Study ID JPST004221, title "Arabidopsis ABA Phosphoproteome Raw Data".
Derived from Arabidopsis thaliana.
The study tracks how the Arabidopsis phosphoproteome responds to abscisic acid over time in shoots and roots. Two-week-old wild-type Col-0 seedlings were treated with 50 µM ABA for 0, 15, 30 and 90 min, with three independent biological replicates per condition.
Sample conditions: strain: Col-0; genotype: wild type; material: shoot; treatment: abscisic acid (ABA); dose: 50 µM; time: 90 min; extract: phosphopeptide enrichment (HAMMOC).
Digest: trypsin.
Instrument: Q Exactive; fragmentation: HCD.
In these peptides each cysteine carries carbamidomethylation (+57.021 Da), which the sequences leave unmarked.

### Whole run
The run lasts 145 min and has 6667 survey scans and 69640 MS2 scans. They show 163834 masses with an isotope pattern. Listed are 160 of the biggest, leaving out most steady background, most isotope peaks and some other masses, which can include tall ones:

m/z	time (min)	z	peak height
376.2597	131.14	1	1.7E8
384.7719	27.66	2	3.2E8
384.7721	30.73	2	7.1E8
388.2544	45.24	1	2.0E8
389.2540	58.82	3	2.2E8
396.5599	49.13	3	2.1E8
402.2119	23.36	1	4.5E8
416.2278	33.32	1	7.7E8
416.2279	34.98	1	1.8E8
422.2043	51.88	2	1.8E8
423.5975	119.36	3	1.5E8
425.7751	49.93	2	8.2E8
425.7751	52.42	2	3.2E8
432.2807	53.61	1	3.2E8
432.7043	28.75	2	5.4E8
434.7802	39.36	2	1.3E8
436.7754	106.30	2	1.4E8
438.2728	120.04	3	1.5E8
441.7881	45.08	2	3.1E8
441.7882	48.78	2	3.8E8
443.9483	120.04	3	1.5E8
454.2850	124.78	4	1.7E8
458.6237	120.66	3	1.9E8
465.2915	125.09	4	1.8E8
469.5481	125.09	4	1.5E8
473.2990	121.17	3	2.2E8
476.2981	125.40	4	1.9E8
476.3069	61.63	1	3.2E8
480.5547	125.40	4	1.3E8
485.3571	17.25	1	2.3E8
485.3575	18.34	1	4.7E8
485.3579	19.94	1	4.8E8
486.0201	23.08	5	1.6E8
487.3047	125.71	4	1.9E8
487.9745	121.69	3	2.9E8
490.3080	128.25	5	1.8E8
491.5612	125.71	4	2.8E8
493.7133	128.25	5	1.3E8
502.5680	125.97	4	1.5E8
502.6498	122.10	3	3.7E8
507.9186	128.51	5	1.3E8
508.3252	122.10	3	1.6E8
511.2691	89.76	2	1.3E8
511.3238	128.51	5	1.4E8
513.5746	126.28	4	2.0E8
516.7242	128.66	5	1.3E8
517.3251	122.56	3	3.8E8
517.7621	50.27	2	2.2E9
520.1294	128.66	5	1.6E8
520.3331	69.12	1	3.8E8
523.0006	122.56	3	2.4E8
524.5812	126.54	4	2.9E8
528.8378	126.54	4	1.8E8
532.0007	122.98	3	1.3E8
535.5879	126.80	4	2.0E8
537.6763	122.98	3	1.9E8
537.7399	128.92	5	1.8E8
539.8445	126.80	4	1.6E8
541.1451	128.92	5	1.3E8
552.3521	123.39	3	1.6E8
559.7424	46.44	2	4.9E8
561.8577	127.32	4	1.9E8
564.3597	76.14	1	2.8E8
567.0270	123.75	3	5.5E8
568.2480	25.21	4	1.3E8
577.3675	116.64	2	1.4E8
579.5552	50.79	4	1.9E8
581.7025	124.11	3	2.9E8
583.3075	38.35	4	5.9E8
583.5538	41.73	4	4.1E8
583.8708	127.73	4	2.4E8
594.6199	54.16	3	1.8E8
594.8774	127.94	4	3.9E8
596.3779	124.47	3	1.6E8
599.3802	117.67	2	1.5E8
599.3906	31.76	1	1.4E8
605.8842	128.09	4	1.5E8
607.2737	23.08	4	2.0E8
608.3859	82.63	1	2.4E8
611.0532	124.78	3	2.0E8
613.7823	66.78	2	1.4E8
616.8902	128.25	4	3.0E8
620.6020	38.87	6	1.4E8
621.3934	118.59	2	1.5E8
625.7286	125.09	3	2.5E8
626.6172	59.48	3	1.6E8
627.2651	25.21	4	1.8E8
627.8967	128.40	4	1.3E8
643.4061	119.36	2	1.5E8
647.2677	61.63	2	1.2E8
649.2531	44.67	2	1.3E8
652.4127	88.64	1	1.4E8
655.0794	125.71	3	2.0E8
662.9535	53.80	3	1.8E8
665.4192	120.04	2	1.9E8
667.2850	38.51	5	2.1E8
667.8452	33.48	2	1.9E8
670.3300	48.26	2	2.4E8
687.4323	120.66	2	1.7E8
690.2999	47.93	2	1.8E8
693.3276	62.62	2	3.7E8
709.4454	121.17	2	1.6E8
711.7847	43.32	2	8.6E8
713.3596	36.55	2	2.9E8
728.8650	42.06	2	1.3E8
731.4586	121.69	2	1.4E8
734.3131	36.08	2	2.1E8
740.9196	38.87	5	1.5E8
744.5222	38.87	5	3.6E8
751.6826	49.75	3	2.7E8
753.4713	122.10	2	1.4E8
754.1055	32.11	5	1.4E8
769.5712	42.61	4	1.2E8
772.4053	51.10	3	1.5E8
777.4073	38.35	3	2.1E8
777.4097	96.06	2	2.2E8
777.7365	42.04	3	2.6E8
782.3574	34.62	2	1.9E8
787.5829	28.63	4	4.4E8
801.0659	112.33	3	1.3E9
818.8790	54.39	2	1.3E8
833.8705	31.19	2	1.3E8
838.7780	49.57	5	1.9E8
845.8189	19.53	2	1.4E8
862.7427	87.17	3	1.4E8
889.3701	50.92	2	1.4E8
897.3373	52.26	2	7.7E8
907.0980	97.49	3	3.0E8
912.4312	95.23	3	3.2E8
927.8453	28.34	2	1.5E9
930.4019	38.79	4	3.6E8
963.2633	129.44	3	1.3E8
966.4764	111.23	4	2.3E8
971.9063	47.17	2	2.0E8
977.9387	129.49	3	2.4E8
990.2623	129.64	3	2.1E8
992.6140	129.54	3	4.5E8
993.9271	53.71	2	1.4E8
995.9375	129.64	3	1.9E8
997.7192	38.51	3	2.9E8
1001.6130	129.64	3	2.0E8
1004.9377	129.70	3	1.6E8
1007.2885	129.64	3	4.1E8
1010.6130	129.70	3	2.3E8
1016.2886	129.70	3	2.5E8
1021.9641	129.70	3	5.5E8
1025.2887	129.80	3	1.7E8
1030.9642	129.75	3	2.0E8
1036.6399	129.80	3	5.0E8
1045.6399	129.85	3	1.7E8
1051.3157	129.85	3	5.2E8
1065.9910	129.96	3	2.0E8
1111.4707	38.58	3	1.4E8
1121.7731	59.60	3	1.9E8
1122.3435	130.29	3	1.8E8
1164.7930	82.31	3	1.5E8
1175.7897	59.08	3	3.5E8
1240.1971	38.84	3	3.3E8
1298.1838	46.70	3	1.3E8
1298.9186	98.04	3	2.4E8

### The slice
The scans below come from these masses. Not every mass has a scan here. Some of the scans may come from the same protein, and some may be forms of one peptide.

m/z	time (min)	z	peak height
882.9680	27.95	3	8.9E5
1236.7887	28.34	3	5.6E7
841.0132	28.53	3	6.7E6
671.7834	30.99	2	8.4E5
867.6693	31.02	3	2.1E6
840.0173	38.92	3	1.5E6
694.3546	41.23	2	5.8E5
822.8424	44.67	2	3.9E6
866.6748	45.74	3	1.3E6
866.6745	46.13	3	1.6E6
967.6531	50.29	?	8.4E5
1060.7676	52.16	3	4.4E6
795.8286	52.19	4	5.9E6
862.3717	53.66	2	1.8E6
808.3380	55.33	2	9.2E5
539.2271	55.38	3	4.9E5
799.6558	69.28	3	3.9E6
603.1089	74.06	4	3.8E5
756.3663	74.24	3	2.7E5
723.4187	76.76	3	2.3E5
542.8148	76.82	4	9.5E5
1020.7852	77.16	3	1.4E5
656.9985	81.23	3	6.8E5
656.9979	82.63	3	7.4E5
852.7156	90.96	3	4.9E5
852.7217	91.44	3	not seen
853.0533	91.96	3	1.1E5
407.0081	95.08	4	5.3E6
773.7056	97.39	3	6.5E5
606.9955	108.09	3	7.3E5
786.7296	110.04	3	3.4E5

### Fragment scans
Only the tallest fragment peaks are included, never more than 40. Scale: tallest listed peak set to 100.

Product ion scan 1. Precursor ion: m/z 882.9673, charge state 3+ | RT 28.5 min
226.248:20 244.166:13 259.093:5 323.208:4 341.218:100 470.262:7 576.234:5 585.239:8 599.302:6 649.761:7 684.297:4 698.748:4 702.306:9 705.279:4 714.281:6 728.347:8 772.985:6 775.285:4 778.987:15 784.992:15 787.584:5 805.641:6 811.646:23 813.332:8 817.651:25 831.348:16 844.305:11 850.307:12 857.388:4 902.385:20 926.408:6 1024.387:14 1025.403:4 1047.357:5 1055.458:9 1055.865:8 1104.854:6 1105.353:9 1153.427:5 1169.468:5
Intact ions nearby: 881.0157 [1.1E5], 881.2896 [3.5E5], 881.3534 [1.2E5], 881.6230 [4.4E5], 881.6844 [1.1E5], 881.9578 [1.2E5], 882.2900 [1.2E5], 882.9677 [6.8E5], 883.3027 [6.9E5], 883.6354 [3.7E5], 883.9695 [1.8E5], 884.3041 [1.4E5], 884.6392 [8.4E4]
Annotation:
244.17,y2
341.22,y3
470.26,y4
599.30,y5
728.35,y6
857.39,y7
1024.39,y8
1153.43,y9
702.31,b6
831.35,b7
902.39,b8
323.21,y3-18
926.41,y8-98
1055.46,y9-98
684.30,b6-18
813.33,b7-18
698.75,b12-98^2+
1104.85,b18-98^2+
850.31,parent-98^3+
259.09,internal EE
1105.35,b18-98^2+ iso1
Suggested sequence: EASREEEAS(+79.97)S(+79.97)EEES(+79.97)EEEEPPK, 0.98
From: Sister chromatid cohesion protein PDS5 homolog C (PDS5C, Q8GUP3)

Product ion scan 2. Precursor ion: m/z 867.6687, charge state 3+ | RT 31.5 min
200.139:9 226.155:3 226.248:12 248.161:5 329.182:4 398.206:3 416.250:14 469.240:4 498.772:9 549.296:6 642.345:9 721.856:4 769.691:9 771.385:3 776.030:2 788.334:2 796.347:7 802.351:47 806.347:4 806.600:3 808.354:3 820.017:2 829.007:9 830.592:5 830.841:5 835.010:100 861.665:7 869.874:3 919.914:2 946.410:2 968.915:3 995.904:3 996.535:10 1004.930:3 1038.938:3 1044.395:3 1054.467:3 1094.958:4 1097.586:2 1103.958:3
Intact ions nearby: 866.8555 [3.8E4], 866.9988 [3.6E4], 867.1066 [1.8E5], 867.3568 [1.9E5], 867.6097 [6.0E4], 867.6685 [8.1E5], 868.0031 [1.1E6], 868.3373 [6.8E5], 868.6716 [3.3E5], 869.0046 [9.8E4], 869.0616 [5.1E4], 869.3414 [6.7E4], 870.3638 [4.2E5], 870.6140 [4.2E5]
Annotation:
248.16,y2
416.25,y4
642.35,y6
771.39,y7
996.54,y9
498.77,y9^2+
1097.59,y10
549.30,y10^2+
721.86,y13^2+
869.87,y15^2+
200.14,b2
329.18,b3
968.92,y17-98^2+
398.21,b4-98
469.24,b5-98
1044.40,b18-98^2+
835.01,parent-98^3+
861.67,parent-18^3+
226.16,internal PK
Suggested sequence: AKES(+79.97)AS(+79.97)ES(+79.97)ESEETPKEPEPATK, 0.80; AKES(+79.97)AS(+79.97)ESES(+79.97)EETPKEPEPATK, 0.15
The doubt is over which residue is modified.
From: Sister chromatid cohesion protein PDS5 homolog C (PDS5C, Q8GUP3)

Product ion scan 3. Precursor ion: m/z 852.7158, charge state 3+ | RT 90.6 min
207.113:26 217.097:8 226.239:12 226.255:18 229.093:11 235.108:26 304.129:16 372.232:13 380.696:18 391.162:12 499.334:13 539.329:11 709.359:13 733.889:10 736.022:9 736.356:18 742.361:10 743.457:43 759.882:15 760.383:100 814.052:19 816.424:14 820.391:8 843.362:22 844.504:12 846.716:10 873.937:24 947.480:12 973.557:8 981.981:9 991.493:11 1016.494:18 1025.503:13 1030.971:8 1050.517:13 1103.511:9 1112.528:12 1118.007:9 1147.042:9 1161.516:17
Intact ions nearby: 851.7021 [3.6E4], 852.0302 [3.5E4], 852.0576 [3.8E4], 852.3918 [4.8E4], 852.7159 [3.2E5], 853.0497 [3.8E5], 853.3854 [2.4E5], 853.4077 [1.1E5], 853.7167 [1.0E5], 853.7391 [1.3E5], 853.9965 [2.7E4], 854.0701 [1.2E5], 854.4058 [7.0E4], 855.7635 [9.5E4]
Annotation:
499.33,y4
743.46,y6
372.23,y6^2+
844.50,y7
709.36,y13^2+
759.88,y14^2+
816.42,y15^2+
873.94,y16^2+
947.48,y17^2+
1030.97,y18^2+
1118.01,y20^2+
1161.52,y21^2+
235.11,b2
981.98,y18-98^2+
1025.50,y19-98^2+
1112.53,y21-98^2+
217.10,b2-18
304.13,b3-18
391.16,b4-18
207.11,a2
846.72,parent-18^3+
229.09,internal NGG
Suggested sequence: FSSSSS(+79.97)FDLTNGGSEETPFPVKR, 0.98
From: Eukaryotic translation initiation factor isoform 4G-2 (EIF(ISO)4G2, O82233)

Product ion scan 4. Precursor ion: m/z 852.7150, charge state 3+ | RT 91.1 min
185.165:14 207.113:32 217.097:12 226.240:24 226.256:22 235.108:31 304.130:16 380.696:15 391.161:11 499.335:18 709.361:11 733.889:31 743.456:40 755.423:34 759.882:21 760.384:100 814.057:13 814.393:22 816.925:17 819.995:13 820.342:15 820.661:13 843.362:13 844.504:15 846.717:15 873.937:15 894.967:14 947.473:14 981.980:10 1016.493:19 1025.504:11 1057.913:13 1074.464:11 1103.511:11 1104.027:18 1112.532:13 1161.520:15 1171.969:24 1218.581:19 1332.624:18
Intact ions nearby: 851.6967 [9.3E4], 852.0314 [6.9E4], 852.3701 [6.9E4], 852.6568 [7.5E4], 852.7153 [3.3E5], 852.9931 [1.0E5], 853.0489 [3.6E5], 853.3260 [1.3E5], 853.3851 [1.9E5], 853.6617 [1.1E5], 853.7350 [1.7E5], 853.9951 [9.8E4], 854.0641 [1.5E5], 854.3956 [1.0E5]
The same precursor as scan 3 and at about the same time. Shared peaks include that scan's y4, y6, y7, y13^2+, y14^2+, y16^2+, y17^2+ and y21^2+.
Annotation:
499.34,y4
743.46,y6
844.50,y7
709.36,y13^2+
759.88,y14^2+
873.94,y16^2+
947.47,y17^2+
1161.52,y21^2+
235.11,b2
981.98,y18-98^2+
1025.50,y19-98^2+
1112.53,y21-98^2+
217.10,b2-18
304.13,b3-18
391.16,b4-18
207.11,a2
846.72,parent-18^3+
Suggested sequence: FSSSSS(+79.97)FDLTNGGSEETPFPVKR, 0.85
From: Eukaryotic translation initiation factor isoform 4G-2 (EIF(ISO)4G2, O82233)

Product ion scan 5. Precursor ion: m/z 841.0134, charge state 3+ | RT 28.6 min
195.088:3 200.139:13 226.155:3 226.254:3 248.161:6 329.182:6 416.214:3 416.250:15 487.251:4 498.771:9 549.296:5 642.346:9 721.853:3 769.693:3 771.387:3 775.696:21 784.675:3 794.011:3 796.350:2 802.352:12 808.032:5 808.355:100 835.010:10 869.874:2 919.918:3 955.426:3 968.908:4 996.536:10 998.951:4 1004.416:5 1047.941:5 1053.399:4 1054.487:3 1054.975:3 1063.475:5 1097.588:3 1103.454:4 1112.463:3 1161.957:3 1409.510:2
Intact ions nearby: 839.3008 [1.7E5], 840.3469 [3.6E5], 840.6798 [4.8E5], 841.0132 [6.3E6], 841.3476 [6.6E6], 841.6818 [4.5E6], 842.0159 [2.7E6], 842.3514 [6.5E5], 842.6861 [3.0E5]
Annotation:
248.16,y2
416.25,y4
642.35,y6
771.39,y7
996.54,y9
498.77,y9^2+
1097.59,y10
549.30,y10^2+
721.85,y13^2+
869.87,y15^2+
200.14,b2
329.18,b3
416.21,b4
487.25,b5
1053.40,b18^2+
968.91,y17-98^2+
1047.94,y19-98^2+
1112.46,y20-98^2+
1004.42,b18-98^2+
808.36,parent-98^3+
835.01,parent-18^3+
226.16,internal PK
Suggested sequence: AKESAS(+79.97)ES(+79.97)ESEETPKEPEPATK, 0.85; AKESAS(+79.97)ESES(+79.97)EETPKEPEPATK, 0.10
The doubt is over which residue is modified.
From: Sister chromatid cohesion protein PDS5 homolog C (PDS5C, Q8GUP3)

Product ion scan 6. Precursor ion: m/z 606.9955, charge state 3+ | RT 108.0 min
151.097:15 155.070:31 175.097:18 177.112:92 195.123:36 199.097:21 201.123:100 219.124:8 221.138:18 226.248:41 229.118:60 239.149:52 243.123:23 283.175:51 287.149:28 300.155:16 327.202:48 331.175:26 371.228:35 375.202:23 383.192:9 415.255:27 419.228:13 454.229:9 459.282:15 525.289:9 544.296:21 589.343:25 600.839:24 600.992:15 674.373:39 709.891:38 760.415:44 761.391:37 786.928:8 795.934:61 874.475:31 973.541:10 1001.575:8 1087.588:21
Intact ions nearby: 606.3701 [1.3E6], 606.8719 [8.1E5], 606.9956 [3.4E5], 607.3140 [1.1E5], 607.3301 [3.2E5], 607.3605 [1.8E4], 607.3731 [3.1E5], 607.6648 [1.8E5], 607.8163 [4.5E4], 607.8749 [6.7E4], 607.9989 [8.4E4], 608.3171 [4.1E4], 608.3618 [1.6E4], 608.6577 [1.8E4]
Annotation:
761.39,y7
874.48,y8
973.54,y9
1087.59,y10
544.30,y10^2+
600.84,y11^2+
674.37,y12^2+
709.89,y13^2+
760.42,y14^2+
795.93,y15^2+
229.12,b2
300.16,b3
786.93,y15-18^2+
383.19,b4-18
454.23,b5-18
201.12,a2
600.99,parent-18^3+
327.20,internal LNV
375.20,internal FLN
Suggested sequence: DLATAFLNVLGNEKASR, 0.99
From: Chloroplast stem-loop binding protein of 41 kDa b, chloroplastic (CSP41B, Q9SA52)

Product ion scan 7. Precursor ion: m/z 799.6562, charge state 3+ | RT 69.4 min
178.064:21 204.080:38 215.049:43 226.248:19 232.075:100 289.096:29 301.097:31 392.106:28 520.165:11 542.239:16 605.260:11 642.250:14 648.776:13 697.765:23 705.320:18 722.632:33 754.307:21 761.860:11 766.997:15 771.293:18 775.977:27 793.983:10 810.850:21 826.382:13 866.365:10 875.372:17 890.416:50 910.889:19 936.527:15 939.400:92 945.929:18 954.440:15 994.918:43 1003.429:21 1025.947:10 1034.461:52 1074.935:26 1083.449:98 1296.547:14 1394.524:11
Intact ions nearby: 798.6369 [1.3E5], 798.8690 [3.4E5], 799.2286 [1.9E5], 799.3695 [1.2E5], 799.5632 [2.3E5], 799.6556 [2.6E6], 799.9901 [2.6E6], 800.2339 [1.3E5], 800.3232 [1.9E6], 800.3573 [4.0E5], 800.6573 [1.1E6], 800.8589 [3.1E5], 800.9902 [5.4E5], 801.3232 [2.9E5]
Annotation:
642.25,y4
771.29,y5
542.24,y8^2+
1394.52,y11
697.77,y11^2+
754.31,y12^2+
810.85,y13^2+
875.37,y14^2+
910.89,y15^2+
939.40,y16^2+
1083.45,y18^2+
722.63,y18^3+
775.98,y19^3+
232.08,b2
392.11,b3
520.17,b4
1003.43,b9
605.26,y10-98^2+
1296.55,y11-98
648.78,y11-98^2+
705.32,y12-98^2+
761.86,y13-98^2+
826.38,y14-98^2+
866.37,y14-18^2+
890.42,y16-98^2+
954.44,y17-98^2+
994.92,y17-17^2+
1034.46,y18-98^2+
1074.94,y18-17^2+
204.08,a2
767.00,parent-98^3+
793.98,parent-17^3+
289.10,internal CQ
Suggested sequence: ACCQGAEILSGS(+79.97)PSKEFCCR, 0.95
From: Glutathione gamma-glutamylcysteinyltransferase 1 (PCS1, Q9S7Z3)

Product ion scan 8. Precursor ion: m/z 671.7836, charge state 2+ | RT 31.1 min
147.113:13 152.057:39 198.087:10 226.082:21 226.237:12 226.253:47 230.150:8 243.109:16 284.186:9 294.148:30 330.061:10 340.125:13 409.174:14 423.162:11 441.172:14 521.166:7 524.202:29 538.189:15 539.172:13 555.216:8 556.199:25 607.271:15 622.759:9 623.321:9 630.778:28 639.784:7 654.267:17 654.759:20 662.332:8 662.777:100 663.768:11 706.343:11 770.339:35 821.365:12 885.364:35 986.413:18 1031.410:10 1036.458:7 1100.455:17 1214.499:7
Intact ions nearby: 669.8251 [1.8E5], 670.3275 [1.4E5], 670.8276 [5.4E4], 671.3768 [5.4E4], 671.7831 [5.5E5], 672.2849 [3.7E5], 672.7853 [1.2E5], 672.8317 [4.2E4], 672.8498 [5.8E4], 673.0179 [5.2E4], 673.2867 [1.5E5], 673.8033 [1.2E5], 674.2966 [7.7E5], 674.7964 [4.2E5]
Annotation:
147.11,y1
294.15,y2
409.17,y3
524.20,y4
770.34,y6
885.36,y7
986.41,y8
1100.46,y9
1214.50,y10
243.11,b2
230.15,y2-64
607.27,y5-64
706.34,y6-64
821.37,y7-64
1036.46,y9-64
226.08,b2-17
340.13,b3-17
441.17,b4-17
555.22,b5-18
556.20,b5-17
1031.41,b9-18
639.78,parent-64^2+
662.78,parent-18^2+
Suggested sequence: QNNTDVFDDM(+15.99)K, 0.99
From: Beta carbonic anhydrase 5, chloroplastic (BCA5, Q94CE3)

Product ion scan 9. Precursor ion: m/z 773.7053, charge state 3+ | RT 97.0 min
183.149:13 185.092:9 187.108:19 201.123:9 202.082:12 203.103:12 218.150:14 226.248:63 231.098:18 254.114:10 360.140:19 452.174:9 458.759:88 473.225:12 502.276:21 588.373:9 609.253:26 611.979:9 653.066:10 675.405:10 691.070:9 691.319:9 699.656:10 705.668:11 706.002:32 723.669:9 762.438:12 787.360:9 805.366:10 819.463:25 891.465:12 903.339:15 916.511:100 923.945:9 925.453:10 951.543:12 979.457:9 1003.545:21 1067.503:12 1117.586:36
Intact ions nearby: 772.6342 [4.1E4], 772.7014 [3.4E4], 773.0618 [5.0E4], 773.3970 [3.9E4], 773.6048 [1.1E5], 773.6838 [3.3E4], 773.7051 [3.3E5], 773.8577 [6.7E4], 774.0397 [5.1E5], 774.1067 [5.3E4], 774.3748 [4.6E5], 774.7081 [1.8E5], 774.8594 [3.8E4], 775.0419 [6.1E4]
Annotation:
218.15,y2
588.37,y6
675.41,y7
762.44,y8
819.46,y9
916.51,y10
458.76,y10^2+
1003.55,y11
502.28,y11^2+
1117.59,y12
891.47,y18^2+
187.11,b2
201.12,y2-17
185.09,internal PS
202.08,internal NS
Suggested sequence: SVPSS(+79.97)PGPNWLNSPGSSSGLIAK, 0.70; SVPS(+79.97)SPGPNWLNSPGSSSGLIAK, 0.15
The doubt is over which residue is modified.
From: KH domain-containing protein At5g56140 (At5g56140, Q9FKT4)

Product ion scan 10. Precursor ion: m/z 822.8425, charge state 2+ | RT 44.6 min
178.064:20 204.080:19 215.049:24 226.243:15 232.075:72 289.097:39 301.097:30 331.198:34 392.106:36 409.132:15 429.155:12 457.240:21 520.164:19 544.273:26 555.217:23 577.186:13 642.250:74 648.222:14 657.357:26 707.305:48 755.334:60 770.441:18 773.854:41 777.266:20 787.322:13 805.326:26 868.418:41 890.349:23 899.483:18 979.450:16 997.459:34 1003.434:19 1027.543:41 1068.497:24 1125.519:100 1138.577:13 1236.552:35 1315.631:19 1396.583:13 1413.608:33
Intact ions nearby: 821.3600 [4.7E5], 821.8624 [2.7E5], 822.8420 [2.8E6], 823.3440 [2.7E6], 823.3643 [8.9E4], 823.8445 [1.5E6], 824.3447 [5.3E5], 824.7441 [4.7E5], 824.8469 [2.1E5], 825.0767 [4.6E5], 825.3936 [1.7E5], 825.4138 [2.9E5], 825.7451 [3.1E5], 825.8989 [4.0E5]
Compared with scan 7, this peptide measures about 752.28 Da lighter. Shared peaks include scan 7's b2, b3, b4 and b9. Moved by the same mass, divided by the ion's charge: that scan's y11 to 642.25 (y6 here), y18^2+ to 707.31 (y13^2+ here).
Annotation:
331.20,y3
555.22,y5
642.25,y6
755.33,y7
868.42,y8
997.46,y9
1068.50,y10
1125.52,y11
1413.61,y13
707.31,y13^2+
787.32,y14^2+
232.08,b2
392.11,b3
520.16,b4
577.19,b5
648.22,b6
777.27,b7
890.35,b8
1003.43,b9
457.24,y5-98
544.27,y6-98
657.36,y7-98
770.44,y8-98
899.48,y9-98
979.45,y9-18
1027.54,y11-98
1236.55,y12-17
1315.63,y13-98
1396.58,y13-17
204.08,a2
773.85,parent-98^2+
289.10,internal CQ
Suggested sequence: ACCQGAEILSGS(+79.97)PSK, 0.90; ACCQGAEILSGSPS(+79.97)K, 0.05
The doubt is over which residue is modified.
From: Glutathione gamma-glutamylcysteinyltransferase 1 (PCS1, Q9S7Z3)

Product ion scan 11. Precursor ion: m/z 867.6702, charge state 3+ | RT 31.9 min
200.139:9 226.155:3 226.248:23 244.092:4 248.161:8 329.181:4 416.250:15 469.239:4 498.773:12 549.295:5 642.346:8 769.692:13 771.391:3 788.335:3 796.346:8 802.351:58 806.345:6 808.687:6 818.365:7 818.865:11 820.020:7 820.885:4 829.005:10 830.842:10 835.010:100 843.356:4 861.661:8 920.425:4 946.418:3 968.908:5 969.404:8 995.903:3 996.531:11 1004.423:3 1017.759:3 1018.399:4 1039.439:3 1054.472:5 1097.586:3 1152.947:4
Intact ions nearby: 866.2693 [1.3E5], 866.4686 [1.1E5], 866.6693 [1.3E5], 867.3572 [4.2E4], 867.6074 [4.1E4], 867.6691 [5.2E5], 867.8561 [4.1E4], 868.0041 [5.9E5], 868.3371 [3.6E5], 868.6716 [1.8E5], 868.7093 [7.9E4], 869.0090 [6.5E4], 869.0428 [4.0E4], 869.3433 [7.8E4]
Against scan 5, the neutral mass is about 79.97 Da heavier. Recurring here: that scan's y2, y4, y6, y7, y9, y9^2+, y10 and y10^2+.
Annotation:
248.16,y2
416.25,y4
642.35,y6
771.39,y7
996.53,y9
498.77,y9^2+
1097.59,y10
549.30,y10^2+
200.14,b2
329.18,b3
820.89,y15-98^2+
968.91,y17-98^2+
1004.42,y18-98^2+
469.24,b5-98
835.01,parent-98^3+
861.66,parent-18^3+
226.16,internal PK
969.40,y17-98^2+ iso1
Suggested sequence: AKES(+79.97)AS(+79.97)ESES(+79.97)EETPKEPEPATK, 0.50; AKES(+79.97)AS(+79.97)ES(+79.97)ESEETPKEPEPATK, 0.40; AKES(+79.97)ASES(+79.97)ES(+79.97)EETPKEPEPATK, 0.05
The doubt is over which residue is modified.
From: Sister chromatid cohesion protein PDS5 homolog C (PDS5C, Q8GUP3)

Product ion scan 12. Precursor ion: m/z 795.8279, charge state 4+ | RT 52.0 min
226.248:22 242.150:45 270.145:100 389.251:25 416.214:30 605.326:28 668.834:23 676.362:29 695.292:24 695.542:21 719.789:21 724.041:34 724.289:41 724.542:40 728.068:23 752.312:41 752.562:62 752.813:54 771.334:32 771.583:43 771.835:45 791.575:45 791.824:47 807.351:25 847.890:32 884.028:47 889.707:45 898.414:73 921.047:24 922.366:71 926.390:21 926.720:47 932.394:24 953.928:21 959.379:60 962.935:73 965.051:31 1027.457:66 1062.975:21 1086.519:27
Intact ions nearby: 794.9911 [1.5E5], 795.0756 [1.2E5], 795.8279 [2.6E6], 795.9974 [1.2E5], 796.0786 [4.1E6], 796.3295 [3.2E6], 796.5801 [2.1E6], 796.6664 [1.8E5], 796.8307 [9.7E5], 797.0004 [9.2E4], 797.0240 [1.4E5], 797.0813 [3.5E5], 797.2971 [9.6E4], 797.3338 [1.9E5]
Annotation:
389.25,y3
605.33,y5
676.36,y6
1086.52,y10
668.83,y12^2+
847.89,y15^2+
898.41,y16^2+
962.94,y17^2+
1027.46,y18^2+
1062.98,y19^2+
884.03,y23^3+
922.37,y24^3+
965.05,y25^3+
724.04,y25^4+
752.31,y26^4+
416.21,b4
953.93,y17-18^2+
270.15,b3-18
771.33,parent-98^4+
791.58,parent-17^4+
242.15,internal IQ
724.29,y25^4+ iso1
724.54,y25^4+ iso2
752.56,y26^4+ iso1
752.81,y26^4+ iso2
771.58,parent-98^4+ iso1
771.84,parent-98^4+ iso2
791.82,parent-17^4+ iso1
Suggested sequence: SSIQDDES(+79.97)NAEETDDQHLASDHATDITR, 0.70; SS(+79.97)IQDDESNAEETDDQHLASDHATDITR, 0.15; S(+79.97)SIQDDESNAEETDDQHLASDHATDITR, 0.05
The doubt is over which residue is modified.
From: Protein SWEETIE (SWEETIE, F4HRS2)

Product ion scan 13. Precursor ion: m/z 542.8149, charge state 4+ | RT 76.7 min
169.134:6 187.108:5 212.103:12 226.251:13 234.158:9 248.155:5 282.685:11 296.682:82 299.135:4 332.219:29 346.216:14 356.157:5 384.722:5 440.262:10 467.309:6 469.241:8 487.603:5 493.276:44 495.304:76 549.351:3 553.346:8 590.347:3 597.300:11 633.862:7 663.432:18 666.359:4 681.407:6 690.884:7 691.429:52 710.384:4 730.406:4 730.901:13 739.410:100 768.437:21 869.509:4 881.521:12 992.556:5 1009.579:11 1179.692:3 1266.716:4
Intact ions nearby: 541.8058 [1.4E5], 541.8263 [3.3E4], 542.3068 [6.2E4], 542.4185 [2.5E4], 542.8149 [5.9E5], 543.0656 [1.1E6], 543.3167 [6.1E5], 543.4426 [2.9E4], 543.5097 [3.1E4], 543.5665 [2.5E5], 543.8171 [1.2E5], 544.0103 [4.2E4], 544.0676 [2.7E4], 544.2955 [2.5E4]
Annotation:
440.26,y4
553.35,y5
681.41,y6
768.44,y7
384.72,y7^2+
881.52,y8
1009.58,y9
1179.69,y11
590.35,y11^2+
1266.72,y12
633.86,y12^2+
690.88,y13^2+
739.41,y14^2+
493.28,y14^3+
495.30,b5
248.16,b5^2+
296.68,b6^2+
691.43,b7
346.22,b7^2+
992.56,y9-17
730.41,y14-18^2+
730.90,y14-17^2+
467.31,a5
663.43,a7
212.10,internal PN
299.14,internal PNS
356.16,internal PNSG
469.24,internal PNSGI
597.30,internal PNSGIQ
Suggested sequence: AGRPIPVPNSGIQISQLGHVK, 0.99
From: Chloroplast stem-loop binding protein of 41 kDa b, chloroplastic (CSP41B, Q9SA52)

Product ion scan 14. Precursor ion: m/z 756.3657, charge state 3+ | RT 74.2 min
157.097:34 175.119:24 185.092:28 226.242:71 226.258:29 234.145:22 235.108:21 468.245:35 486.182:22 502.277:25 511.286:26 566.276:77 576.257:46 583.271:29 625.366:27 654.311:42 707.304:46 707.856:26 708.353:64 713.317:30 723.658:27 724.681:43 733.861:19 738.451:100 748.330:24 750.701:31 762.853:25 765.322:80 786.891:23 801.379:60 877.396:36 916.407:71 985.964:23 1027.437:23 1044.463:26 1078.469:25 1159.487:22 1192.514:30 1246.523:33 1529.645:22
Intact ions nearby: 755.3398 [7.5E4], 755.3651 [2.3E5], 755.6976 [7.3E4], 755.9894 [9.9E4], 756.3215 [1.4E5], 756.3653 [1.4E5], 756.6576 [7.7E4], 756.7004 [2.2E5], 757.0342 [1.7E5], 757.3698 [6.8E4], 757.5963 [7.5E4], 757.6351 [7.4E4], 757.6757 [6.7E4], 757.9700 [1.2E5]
Annotation:
234.15,y2
468.25,y4
583.27,y5
654.31,y6
801.38,y7
916.41,y8
1044.46,y9
1159.49,y10
1246.52,y11
1529.65,y14
765.32,y14^2+
185.09,b2
625.37,b6
738.45,b7
511.29,b10^2+
733.86,b14^2+
1027.44,y9-17
502.28,b10-18^2+
157.10,a2
235.11,internal FS
486.18,internal PGESD
Suggested sequence: SPIAKQLPGESDQDFADFSSK, 0.99
From: Chloroplast stem-loop binding protein of 41 kDa b, chloroplastic (CSP41B, Q9SA52)

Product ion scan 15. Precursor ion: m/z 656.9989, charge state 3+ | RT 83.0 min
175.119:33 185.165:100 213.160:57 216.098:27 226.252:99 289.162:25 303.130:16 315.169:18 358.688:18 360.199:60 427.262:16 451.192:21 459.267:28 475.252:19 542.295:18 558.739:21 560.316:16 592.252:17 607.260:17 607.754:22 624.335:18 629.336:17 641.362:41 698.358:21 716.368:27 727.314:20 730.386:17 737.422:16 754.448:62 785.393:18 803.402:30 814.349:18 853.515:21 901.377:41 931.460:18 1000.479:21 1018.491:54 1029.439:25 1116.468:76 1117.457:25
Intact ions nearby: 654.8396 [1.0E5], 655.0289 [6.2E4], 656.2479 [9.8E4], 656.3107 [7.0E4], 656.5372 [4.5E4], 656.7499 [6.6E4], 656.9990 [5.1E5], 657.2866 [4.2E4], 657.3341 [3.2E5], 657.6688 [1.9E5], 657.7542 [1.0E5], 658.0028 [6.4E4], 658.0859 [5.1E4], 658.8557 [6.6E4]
Annotation:
175.12,y1
289.16,y2
360.20,y3
459.27,y4
560.32,y5
727.31,y6
814.35,y7
901.38,y8
451.19,y8^2+
1029.44,y10
1116.47,y11
558.74,y11^2+
213.16,b2
641.36,b7
754.45,b8
853.52,b9
629.34,y6-98
315.17,y6-98^2+
716.37,y7-98
358.69,y7-98^2+
803.40,y8-98
931.46,y10-98
1018.49,y11-98
737.42,b8-17
185.17,a2
624.34,parent-98^3+
216.10,internal TN
303.13,internal SGAS
Suggested sequence: LVGGVTNLVSGASSS(+79.97)TVANR, 0.95
From: Expressed protein (At2g30930, O80858)

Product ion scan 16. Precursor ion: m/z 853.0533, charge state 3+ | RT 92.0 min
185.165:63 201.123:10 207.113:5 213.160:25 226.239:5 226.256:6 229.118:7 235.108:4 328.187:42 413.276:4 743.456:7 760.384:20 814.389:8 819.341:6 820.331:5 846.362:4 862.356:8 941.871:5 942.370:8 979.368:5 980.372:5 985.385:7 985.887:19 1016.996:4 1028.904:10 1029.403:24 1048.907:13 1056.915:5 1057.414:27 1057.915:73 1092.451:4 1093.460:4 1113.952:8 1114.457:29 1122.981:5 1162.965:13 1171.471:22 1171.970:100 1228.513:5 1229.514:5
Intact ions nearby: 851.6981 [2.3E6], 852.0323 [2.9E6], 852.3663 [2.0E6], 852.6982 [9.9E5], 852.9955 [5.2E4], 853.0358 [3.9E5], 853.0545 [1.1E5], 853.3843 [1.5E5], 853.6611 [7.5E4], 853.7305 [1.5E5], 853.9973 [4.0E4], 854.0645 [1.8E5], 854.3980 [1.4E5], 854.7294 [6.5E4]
Annotation:
743.46,y6
235.11,b2
207.11,a2
Suggested sequence: FSSSSSFDLTNGGSEET(+79.97)PFPVKR via the M+1 peak, 0.25; FSSSSSFDLTNGGS(+79.97)EETPFPVKR via the M+1 peak, 0.05
The doubt is over which residue is modified.
From: Eukaryotic translation initiation factor isoform 4G-2 (EIF(ISO)4G2, O82233), if the peptide is right

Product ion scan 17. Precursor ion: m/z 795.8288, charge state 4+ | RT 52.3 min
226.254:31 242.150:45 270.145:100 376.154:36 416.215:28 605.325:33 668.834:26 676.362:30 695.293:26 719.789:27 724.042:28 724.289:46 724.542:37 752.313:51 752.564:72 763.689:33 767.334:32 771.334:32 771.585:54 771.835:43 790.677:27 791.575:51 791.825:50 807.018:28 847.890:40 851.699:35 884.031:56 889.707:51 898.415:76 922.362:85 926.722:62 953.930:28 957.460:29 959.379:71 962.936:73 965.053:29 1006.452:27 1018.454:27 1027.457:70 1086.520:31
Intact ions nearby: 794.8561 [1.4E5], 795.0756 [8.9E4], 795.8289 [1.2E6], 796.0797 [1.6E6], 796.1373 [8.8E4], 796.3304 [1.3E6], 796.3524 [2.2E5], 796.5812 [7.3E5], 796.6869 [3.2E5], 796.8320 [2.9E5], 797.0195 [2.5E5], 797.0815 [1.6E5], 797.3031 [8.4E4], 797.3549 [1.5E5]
Annotation:
605.33,y5
676.36,y6
1086.52,y10
668.83,y12^2+
847.89,y15^2+
898.42,y16^2+
962.94,y17^2+
1027.46,y18^2+
884.03,y23^3+
922.36,y24^3+
965.05,y25^3+
724.04,y25^4+
752.31,y26^4+
416.22,b4
953.93,y17-18^2+
1018.45,y18-18^2+
270.15,b3-18
771.33,parent-98^4+
791.58,parent-17^4+
242.15,internal IQ
724.29,y25^4+ iso1
724.54,y25^4+ iso2
752.56,y26^4+ iso1
771.59,parent-98^4+ iso1
771.84,parent-98^4+ iso2
791.83,parent-17^4+ iso1
Suggested sequence: SSIQDDES(+79.97)NAEETDDQHLASDHATDITR, 0.75; SS(+79.97)IQDDESNAEETDDQHLASDHATDITR, 0.10; S(+79.97)SIQDDESNAEETDDQHLASDHATDITR, 0.05
The doubt is over which residue is modified.
From: Protein SWEETIE (SWEETIE, F4HRS2)

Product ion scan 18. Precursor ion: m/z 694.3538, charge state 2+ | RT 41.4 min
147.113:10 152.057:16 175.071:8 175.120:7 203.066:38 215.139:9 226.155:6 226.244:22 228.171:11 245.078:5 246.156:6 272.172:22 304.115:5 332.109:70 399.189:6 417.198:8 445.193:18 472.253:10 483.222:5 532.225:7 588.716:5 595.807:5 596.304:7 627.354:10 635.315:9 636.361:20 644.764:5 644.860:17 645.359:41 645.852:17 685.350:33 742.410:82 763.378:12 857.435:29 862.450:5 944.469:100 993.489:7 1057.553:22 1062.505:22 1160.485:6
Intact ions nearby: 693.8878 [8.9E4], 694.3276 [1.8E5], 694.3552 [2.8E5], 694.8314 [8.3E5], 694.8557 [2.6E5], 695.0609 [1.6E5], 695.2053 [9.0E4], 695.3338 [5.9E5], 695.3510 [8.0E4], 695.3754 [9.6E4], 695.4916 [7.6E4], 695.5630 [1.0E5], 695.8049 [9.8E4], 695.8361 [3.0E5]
Annotation:
175.12,y1
272.17,y2
645.36,parent-98^2+
685.35,parent-18^2+
Suggested sequence: EPIS(+79.97)PKPLSSPR, 0.45; EPISPKPLSS(+79.97)PR, 0.15
The doubt is over which residue is modified.
From: HVA22-like protein h (HVA22H, Q8LEM6), if the peptide is right

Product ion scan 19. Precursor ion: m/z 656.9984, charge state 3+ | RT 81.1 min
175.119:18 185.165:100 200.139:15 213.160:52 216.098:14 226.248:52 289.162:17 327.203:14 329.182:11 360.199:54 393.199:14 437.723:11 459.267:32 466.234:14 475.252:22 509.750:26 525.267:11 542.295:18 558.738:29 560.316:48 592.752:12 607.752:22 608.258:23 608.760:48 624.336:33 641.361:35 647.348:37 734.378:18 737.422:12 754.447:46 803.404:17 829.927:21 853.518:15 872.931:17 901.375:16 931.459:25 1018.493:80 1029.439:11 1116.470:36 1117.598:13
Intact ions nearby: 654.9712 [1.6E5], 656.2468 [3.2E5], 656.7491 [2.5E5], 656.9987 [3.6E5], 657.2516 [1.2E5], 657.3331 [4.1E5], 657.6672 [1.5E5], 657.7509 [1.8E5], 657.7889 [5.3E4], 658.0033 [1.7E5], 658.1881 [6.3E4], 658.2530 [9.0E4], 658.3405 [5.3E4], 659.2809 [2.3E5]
Same precursor as scan 15, but 2 min earlier. A modification may sit on another residue here, which would move the fragments between the two sites. Recurring here: scan 15's y2, y3, y4, y5, y8, y10, y11 and y11^2+.
Annotation:
175.12,y1
289.16,y2
360.20,y3
459.27,y4
560.32,y5
647.35,y6
734.38,y7
901.38,y8
1029.44,y10
1116.47,y11
558.74,y11^2+
213.16,b2
327.20,b4
641.36,b7
754.45,b8
853.52,b9
803.40,y8-98
437.72,y9-98^2+
931.46,y10-98
466.23,y10-98^2+
1018.49,y11-98
509.75,y11-98^2+
829.93,y18-98^2+
737.42,b8-17
185.17,a2
624.34,parent-98^3+
216.10,internal TN
329.18,internal TNL
Suggested sequence: LVGGVTNLVSGAS(+79.97)SSTVANR, 0.98
From: Expressed protein (At2g30930, O80858)

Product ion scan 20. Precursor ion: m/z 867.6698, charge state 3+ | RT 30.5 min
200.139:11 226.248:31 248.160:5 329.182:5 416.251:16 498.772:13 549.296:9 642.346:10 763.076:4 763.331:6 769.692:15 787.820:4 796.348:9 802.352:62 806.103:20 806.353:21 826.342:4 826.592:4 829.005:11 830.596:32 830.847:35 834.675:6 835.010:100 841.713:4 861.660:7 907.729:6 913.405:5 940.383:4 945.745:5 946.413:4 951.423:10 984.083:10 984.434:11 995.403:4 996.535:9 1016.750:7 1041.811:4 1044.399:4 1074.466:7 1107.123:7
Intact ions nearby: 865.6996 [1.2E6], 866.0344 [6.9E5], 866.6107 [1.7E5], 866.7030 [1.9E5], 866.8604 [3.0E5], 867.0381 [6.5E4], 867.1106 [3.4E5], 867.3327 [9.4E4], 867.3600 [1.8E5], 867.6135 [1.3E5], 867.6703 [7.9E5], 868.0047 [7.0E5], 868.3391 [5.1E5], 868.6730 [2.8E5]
Annotation:
248.16,y2
416.25,y4
642.35,y6
996.54,y9
498.77,y9^2+
549.30,y10^2+
200.14,b2
329.18,b3
1044.40,b18-98^2+
835.01,parent-98^3+
861.66,parent-18^3+
Suggested sequence: AKES(+79.97)AS(+79.97)ESES(+79.97)EETPKEPEPATK, 0.20; AKES(+79.97)ASES(+79.97)ES(+79.97)EETPKEPEPATK, 0.20; AKESAS(+79.97)ES(+79.97)ES(+79.97)EETPKEPEPATK, 0.15; AKES(+79.97)AS(+79.97)ES(+79.97)ESEETPKEPEPATK, 0.15
The doubt is over which residue is modified.
From: Sister chromatid cohesion protein PDS5 homolog C (PDS5C, Q8GUP3), if the peptide is right

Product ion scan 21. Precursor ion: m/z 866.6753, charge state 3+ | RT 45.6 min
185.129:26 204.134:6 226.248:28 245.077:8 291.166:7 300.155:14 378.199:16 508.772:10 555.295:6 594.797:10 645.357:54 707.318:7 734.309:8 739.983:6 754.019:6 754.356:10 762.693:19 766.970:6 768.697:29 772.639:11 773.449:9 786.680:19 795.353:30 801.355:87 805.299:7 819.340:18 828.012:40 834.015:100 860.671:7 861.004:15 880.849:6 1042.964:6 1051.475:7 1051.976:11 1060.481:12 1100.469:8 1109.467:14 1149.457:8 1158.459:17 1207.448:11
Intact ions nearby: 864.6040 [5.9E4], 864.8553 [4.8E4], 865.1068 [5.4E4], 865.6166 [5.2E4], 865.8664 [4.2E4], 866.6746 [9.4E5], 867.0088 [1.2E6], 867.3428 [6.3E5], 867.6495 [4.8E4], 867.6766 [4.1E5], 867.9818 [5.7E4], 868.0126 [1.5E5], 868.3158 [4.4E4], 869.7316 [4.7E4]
Annotation:
204.13,y2
291.17,y3
378.20,y4
645.36,y7
773.45,y8
508.77,y10^2+
594.80,y12^2+
880.85,y16^2+
1207.45,y21^2+
805.30,y21^3+
185.13,b2
300.16,b3
1158.46,y21-98^2+
834.02,parent-98^3+
860.67,parent-18^3+
861.00,parent-17^3+
245.08,internal DE
Suggested sequence: AIDEES(+79.97)LHTS(+79.97)S(+79.97)GDNEKPAVSSGK, 0.40; AIDEES(+79.97)LHT(+79.97)SS(+79.97)GDNEKPAVSSGK, 0.25; AIDEES(+79.97)LHT(+79.97)S(+79.97)SGDNEKPAVSSGK, 0.20
The doubt is over which residue is modified.
From: Sister chromatid cohesion protein PDS5 homolog C (PDS5C, Q8GUP3)

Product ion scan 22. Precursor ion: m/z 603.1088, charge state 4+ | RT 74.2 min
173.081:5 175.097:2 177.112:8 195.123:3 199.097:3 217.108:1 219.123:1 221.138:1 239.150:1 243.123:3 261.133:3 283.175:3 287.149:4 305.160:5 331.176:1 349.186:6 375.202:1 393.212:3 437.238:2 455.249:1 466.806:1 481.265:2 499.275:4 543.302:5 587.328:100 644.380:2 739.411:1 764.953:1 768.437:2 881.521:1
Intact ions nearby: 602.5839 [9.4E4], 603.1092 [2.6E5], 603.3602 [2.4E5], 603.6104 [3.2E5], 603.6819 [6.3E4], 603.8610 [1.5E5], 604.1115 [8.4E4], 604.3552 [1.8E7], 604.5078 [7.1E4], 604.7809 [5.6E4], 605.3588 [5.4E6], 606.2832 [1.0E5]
Compared with scan 13, this peptide measures about 241.18 Da heavier. Shared peaks include that scan's y7, y8 and y14^2+. Shifted by that mass, divided by the ion's charge: scan 13's b7^2+ to 466.81 (b9^2+ here).
Annotation:
768.44,y7
881.52,y8
739.41,y14^2+
466.81,b9^2+
644.38,b13^2+
764.95,b15^2+
177.11,b4-17^2+
Suggested sequence: LKAGRPIPVPNSGIQISQLGHVK, 0.60
From: Chloroplast stem-loop binding protein of 41 kDa b, chloroplastic (CSP41B, Q9SA52), if the peptide is right

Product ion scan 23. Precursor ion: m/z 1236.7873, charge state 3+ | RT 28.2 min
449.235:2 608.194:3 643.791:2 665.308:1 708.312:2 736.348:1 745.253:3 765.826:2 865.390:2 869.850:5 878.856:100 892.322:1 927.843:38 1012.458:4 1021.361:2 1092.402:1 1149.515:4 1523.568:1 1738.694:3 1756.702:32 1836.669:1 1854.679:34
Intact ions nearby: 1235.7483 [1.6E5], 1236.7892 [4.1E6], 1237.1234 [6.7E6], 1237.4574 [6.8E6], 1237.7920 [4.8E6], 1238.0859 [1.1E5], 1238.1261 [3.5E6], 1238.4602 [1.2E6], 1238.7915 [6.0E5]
Annotation: none
Suggested sequence: unassigned

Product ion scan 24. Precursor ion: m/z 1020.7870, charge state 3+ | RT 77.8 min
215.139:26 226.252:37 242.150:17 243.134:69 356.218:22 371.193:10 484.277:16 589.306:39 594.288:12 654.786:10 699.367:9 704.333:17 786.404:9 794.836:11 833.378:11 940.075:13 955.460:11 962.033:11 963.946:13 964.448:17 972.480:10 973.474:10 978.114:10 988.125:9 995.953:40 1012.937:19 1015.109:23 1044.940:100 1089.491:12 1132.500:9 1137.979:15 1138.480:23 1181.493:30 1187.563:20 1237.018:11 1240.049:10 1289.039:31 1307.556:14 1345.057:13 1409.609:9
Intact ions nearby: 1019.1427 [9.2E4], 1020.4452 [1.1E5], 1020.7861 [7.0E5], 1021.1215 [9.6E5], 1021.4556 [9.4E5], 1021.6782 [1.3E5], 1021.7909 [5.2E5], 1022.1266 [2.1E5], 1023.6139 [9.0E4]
Annotation: none
Suggested sequence: not identified

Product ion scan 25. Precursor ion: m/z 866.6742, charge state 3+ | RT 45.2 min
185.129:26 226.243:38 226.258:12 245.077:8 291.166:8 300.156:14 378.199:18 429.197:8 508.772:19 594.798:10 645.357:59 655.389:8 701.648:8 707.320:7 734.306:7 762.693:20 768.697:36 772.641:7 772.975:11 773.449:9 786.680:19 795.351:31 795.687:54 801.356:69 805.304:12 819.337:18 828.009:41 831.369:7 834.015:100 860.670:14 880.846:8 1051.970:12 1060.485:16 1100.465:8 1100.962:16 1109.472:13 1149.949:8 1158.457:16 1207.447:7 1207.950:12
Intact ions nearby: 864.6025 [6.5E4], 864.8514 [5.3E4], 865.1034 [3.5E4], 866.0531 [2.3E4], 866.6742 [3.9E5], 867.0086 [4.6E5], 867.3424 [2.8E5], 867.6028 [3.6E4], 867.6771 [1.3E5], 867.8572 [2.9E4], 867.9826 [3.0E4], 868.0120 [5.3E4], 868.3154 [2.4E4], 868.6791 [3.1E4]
Annotation:
291.17,y3
378.20,y4
645.36,y7
773.45,y8
508.77,y10^2+
594.80,y12^2+
880.85,y16^2+
1207.45,y21^2+
805.30,y21^3+
185.13,b2
300.16,b3
429.20,b4
1158.46,y21-98^2+
834.02,parent-98^3+
860.67,parent-18^3+
245.08,internal DE
1207.95,y21^2+ iso1
Suggested sequence: AIDEES(+79.97)LHTS(+79.97)S(+79.97)GDNEKPAVSSGK, 0.40; AIDEES(+79.97)LHT(+79.97)S(+79.97)SGDNEKPAVSSGK, 0.20; AIDEES(+79.97)LHT(+79.97)SS(+79.97)GDNEKPAVSSGK, 0.20
The doubt is over which residue is modified.
From: Sister chromatid cohesion protein PDS5 homolog C (PDS5C, Q8GUP3)

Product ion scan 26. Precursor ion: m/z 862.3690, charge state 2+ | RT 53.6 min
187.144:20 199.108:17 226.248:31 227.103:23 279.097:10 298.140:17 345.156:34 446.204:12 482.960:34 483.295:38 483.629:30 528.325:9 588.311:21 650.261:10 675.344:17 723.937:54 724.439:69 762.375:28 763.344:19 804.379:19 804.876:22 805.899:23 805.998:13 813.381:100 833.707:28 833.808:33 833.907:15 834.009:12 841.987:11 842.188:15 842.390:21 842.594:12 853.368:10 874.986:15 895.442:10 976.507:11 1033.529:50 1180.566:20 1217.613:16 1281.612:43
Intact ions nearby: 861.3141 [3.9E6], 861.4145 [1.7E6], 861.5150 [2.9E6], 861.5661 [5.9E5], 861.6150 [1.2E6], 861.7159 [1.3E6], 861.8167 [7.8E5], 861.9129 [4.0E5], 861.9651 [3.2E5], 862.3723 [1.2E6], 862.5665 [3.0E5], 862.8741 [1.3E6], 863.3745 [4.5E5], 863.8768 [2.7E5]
Annotation:
588.31,y6
675.34,y7
762.38,y8
976.51,y10
1033.53,y11
1180.57,y12
1281.61,y13
1217.61,y13-64
345.16,b3-98
446.20,b4-98
650.26,b6-98
763.34,b7-98
813.38,parent-98^2+
853.37,parent-18^2+
Suggested sequence: S(+79.97)FQTM(+15.99)GITSSGPASTR, 0.99
From: G-type lectin S-receptor-like serine/threonine-protein kinase At1g34300 (At1g34300, Q9XID3)

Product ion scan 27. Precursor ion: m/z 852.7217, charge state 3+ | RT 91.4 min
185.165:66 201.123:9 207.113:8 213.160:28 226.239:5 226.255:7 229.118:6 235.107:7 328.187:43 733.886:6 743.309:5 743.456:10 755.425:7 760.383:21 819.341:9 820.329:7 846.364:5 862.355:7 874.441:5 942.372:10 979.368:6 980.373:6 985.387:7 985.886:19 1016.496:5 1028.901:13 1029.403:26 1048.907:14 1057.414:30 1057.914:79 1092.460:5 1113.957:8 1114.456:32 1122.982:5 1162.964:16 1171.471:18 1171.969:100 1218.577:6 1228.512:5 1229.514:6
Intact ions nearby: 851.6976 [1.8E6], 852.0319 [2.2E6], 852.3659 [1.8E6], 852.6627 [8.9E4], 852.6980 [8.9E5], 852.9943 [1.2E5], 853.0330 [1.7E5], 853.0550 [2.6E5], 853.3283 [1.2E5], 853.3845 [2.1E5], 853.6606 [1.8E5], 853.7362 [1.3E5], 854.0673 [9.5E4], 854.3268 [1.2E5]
Annotation:
743.46,y6
235.11,b2
207.11,a2
Suggested sequence: FSSSSSFDLTNGGSEET(+79.97)PFPVKR, 0.30; FSSSSSFDLTNGGS(+79.97)EETPFPVKR, 0.10
The doubt is over which residue is modified.
From: Eukaryotic translation initiation factor isoform 4G-2 (EIF(ISO)4G2, O82233), if the peptide is right

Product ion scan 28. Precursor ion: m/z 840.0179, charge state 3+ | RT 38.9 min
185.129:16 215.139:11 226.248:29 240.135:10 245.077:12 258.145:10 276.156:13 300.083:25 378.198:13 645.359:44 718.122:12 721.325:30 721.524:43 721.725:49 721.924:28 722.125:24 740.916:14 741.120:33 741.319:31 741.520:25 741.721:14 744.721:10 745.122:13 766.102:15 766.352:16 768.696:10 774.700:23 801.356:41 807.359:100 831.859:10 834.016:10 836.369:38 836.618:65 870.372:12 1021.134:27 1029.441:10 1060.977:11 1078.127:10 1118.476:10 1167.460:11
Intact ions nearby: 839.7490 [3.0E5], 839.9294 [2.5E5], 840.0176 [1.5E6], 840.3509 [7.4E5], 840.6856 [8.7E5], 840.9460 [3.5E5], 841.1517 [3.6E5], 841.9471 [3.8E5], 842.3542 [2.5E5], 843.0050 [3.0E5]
Annotation:
378.20,y4
645.36,y7
1167.46,y21^2+
185.13,b2
831.86,y16-98^2+
1060.98,y20-98^2+
1118.48,y21-98^2+
807.36,parent-98^3+
834.02,parent-18^3+
240.14,internal AVS-18
258.15,internal AVS
Suggested sequence: AIDEESLHTS(+79.97)S(+79.97)GDNEKPAVSSGK, 0.25; AIDEESLHT(+79.97)S(+79.97)SGDNEKPAVSSGK, 0.10; AIDEESLHT(+79.97)SS(+79.97)GDNEKPAVSSGK, 0.10
The doubt is over which residue is modified.
From: Sister chromatid cohesion protein PDS5 homolog C (PDS5C, Q8GUP3), if the peptide is right

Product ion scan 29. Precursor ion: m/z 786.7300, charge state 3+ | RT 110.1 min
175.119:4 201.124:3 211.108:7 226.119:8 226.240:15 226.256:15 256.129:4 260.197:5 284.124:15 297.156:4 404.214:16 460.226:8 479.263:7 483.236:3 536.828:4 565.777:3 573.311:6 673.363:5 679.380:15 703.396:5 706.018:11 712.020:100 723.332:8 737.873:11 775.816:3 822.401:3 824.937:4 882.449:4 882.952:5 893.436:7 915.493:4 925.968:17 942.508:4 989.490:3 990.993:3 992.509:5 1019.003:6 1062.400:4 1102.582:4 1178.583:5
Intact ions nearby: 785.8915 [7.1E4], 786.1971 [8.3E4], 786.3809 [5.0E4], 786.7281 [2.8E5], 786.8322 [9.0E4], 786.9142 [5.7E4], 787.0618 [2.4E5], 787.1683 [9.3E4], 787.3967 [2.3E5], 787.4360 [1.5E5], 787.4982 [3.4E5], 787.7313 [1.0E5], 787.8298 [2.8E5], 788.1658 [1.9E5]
Annotation:
260.20,y2
536.83,y9^2+
703.40,y12^2+
824.94,y14^2+
882.45,y15^2+
925.97,y16^2+
1019.00,y18^2+
712.02,y19^3+
882.95,y15^2+ iso1
Suggested sequence: (-17.03)-QLPGESDQDFADFSSKILHLK, 0.90
From: Chloroplast stem-loop binding protein of 41 kDa b, chloroplastic (CSP41B, Q9SA52)

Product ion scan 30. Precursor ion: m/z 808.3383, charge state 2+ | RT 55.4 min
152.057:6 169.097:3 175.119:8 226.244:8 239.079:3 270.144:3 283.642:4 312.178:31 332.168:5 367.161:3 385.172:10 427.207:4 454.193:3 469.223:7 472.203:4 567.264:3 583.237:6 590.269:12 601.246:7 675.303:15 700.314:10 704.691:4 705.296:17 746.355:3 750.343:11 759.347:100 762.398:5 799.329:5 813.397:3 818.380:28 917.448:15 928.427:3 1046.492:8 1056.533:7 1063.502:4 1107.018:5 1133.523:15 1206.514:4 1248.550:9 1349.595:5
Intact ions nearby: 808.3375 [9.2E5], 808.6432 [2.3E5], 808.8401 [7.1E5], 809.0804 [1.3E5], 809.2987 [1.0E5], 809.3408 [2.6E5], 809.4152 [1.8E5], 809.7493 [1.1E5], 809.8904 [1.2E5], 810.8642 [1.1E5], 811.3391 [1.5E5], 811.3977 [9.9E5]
Annotation:
175.12,y1
312.18,y2
427.21,y3
590.27,y4
705.30,y5
818.38,y6
917.45,y7
1046.49,y8
1133.52,y9
567.26,y9^2+
1248.55,y10
1349.60,y11
675.30,y11^2+
169.10,b2-98
270.14,b3-98
385.17,b4-98
472.20,b5-98
601.25,b6-98
700.31,b7-98
813.40,b8-98
928.43,b9-98
1206.51,b11-98
239.08,a2
759.35,parent-98^2+
799.33,parent-18^2+
Suggested sequence: S(+79.97)VTDSEVLDYDHR, 0.99
From: Pleckstrin homology domain-containing protein 1 (PH1, Q9ST43)

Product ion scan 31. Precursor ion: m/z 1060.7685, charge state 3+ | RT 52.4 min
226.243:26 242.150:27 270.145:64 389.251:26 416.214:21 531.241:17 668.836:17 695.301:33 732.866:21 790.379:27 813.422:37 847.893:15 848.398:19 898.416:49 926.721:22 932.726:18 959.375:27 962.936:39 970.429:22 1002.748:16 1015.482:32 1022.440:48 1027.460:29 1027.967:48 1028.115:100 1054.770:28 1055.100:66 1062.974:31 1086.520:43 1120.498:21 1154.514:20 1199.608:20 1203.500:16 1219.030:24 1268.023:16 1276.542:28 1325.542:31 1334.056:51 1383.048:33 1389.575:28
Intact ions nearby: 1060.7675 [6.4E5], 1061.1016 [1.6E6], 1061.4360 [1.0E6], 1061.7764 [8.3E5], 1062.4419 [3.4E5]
Annotation:
389.25,y3
813.42,y7
1015.48,y9
1086.52,y10
1199.61,y11
668.84,y12^2+
732.87,y13^2+
790.38,y14^2+
847.89,y15^2+
898.42,y16^2+
962.94,y17^2+
1027.46,y18^2+
1062.97,y19^2+
1203.50,y21^2+
1268.02,y22^2+
1325.54,y23^2+
1383.05,y24^2+
1002.75,y26^3+
416.21,b4
531.24,b5
1154.51,y21-98^2+
1219.03,y22-98^2+
1276.54,y23-98^2+
1334.06,y24-98^2+
270.15,b3-18
1028.12,parent-98^3+
1054.77,parent-18^3+
1055.10,parent-17^3+
242.15,internal IQ
848.40,y15^2+ iso1
1027.97,y18^2+ iso1
Suggested sequence: SSIQDDES(+79.97)NAEETDDQHLASDHATDITR, 0.99
From: Protein SWEETIE (SWEETIE, F4HRS2)

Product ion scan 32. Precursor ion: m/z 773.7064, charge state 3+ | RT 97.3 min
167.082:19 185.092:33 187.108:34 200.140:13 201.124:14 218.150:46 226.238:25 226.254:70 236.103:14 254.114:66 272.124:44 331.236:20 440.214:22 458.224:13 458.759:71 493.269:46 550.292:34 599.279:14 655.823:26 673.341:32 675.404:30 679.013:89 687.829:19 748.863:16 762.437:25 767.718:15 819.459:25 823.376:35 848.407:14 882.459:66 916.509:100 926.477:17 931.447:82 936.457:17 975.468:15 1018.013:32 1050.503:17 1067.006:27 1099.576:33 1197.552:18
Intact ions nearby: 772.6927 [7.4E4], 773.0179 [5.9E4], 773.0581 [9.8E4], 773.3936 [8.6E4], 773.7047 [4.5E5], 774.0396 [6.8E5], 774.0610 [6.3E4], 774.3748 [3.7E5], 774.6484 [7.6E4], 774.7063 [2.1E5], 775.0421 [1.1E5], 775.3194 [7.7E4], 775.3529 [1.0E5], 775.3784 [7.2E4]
Annotation:
218.15,y2
331.24,y3
675.40,y7
762.44,y8
819.46,y9
916.51,y10
458.76,y10^2+
1197.55,y12
599.28,y12^2+
655.82,y13^2+
748.86,y14^2+
931.45,y18^2+
1067.01,y21^2+
187.11,b2
458.22,b5
200.14,y2-18
201.12,y2-17
493.27,y11-98^2+
1099.58,y12-98
550.29,y12-98^2+
882.46,y18-98^2+
1018.01,y21-98^2+
440.21,b5-18
167.08,internal PS-18
185.09,internal PS
254.11,internal PSS-18
272.12,internal PSS
Suggested sequence: SVPSSPGPNWLNS(+79.97)PGSSSGLIAK, 0.99
From: KH domain-containing protein At5g56140 (At5g56140, Q9FKT4)

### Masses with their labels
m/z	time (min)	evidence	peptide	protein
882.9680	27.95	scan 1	EASREEEAS(+79.97)S(+79.97)EEES(+79.97)EEEEPPK	PDS5C
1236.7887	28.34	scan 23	no label	-
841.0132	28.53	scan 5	AKESAS(+79.97)ES(+79.97)ESEETPKEPEPATK (site uncertain)	PDS5C
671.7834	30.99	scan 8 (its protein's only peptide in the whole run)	QNNTDVFDDM(+15.99)K	BCA5 (rests on one peptide)
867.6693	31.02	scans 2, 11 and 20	AKES(+79.97)AS(+79.97)ES(+79.97)ESEETPKEPEPATK (site uncertain)	PDS5C
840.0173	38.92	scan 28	AIDEESLHTS(+79.97)S(+79.97)GDNEKPAVSSGK (only a guess)	PDS5C, if the peptide is right
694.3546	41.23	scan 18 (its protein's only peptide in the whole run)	EPIS(+79.97)PKPLSSPR (only a guess)	HVA22H, if the peptide is right (rests on one peptide)
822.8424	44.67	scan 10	ACCQGAEILSGS(+79.97)PSK (site uncertain)	PCS1
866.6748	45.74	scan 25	AIDEES(+79.97)LHTS(+79.97)S(+79.97)GDNEKPAVSSGK (site uncertain)	PDS5C
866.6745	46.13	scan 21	AIDEES(+79.97)LHTS(+79.97)S(+79.97)GDNEKPAVSSGK (site uncertain)	PDS5C
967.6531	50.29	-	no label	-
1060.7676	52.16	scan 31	SSIQDDES(+79.97)NAEETDDQHLASDHATDITR	SWEETIE
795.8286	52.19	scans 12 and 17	SSIQDDES(+79.97)NAEETDDQHLASDHATDITR (site uncertain)	SWEETIE
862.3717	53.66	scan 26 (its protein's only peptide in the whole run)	S(+79.97)FQTM(+15.99)GITSSGPASTR	At1g34300 (rests on one peptide)
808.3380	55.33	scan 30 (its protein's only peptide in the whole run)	S(+79.97)VTDSEVLDYDHR	PH1 (rests on one peptide)
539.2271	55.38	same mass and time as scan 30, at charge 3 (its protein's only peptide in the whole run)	S(+79.97)VTDSEVLDYDHR	PH1 (rests on one peptide)
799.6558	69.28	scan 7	ACCQGAEILSGS(+79.97)PSKEFCCR	PCS1
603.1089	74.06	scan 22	LKAGRPIPVPNSGIQISQLGHVK (uncertain)	CSP41B, if the peptide is right
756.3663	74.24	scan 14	SPIAKQLPGESDQDFADFSSK	CSP41B
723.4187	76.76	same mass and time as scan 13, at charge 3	AGRPIPVPNSGIQISQLGHVK	CSP41B
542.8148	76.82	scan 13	AGRPIPVPNSGIQISQLGHVK	CSP41B
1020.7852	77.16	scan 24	no label	-
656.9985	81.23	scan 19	LVGGVTNLVSGAS(+79.97)SSTVANR	Expressed protein (O80858)
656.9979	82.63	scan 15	LVGGVTNLVSGASSS(+79.97)TVANR	Expressed protein (O80858)
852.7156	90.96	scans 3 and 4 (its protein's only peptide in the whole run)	FSSSSS(+79.97)FDLTNGGSEETPFPVKR	EIF(ISO)4G2 (rests on one peptide)
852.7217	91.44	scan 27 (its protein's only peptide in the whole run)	FSSSSSFDLTNGGSEET(+79.97)PFPVKR (only a guess)	EIF(ISO)4G2, if the peptide is right (rests on one peptide)
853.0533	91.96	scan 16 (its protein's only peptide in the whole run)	FSSSSSFDLTNGGSEET(+79.97)PFPVKR via the M+1 peak (only a guess)	EIF(ISO)4G2, if the peptide is right (rests on one peptide)
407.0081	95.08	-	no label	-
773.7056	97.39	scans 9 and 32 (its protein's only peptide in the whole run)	SVPSSPGPNWLNS(+79.97)PGSSSGLIAK	At5g56140 (rests on one peptide)
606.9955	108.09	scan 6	DLATAFLNVLGNEKASR	CSP41B
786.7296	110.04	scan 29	(-17.03)-QLPGESDQDFADFSSKILHLK	CSP41B

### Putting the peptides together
- Scans 1, 2, 5, 11, 21 and 25: 3 peptides of Sister chromatid cohesion protein PDS5 homolog C (PDS5C, Q8GUP3). These scans cover residues 549-571, 740-760 and 833-854 of its 873 residues. Scans 20 and 28 may belong here too.
- Scans 6, 13, 14 and 29: 4 peptides of Chloroplast stem-loop binding protein of 41 kDa b, chloroplastic (CSP41B, Q9SA52). These scans cover residues 88-113 and 231-268 of its 378 residues. Scan 22 may belong here too.
- Scans 7 and 10: 2 peptides of Glutathione gamma-glutamylcysteinyltransferase 1 (PCS1, Q9S7Z3). These scans cover residues 341-360 of its 485 residues.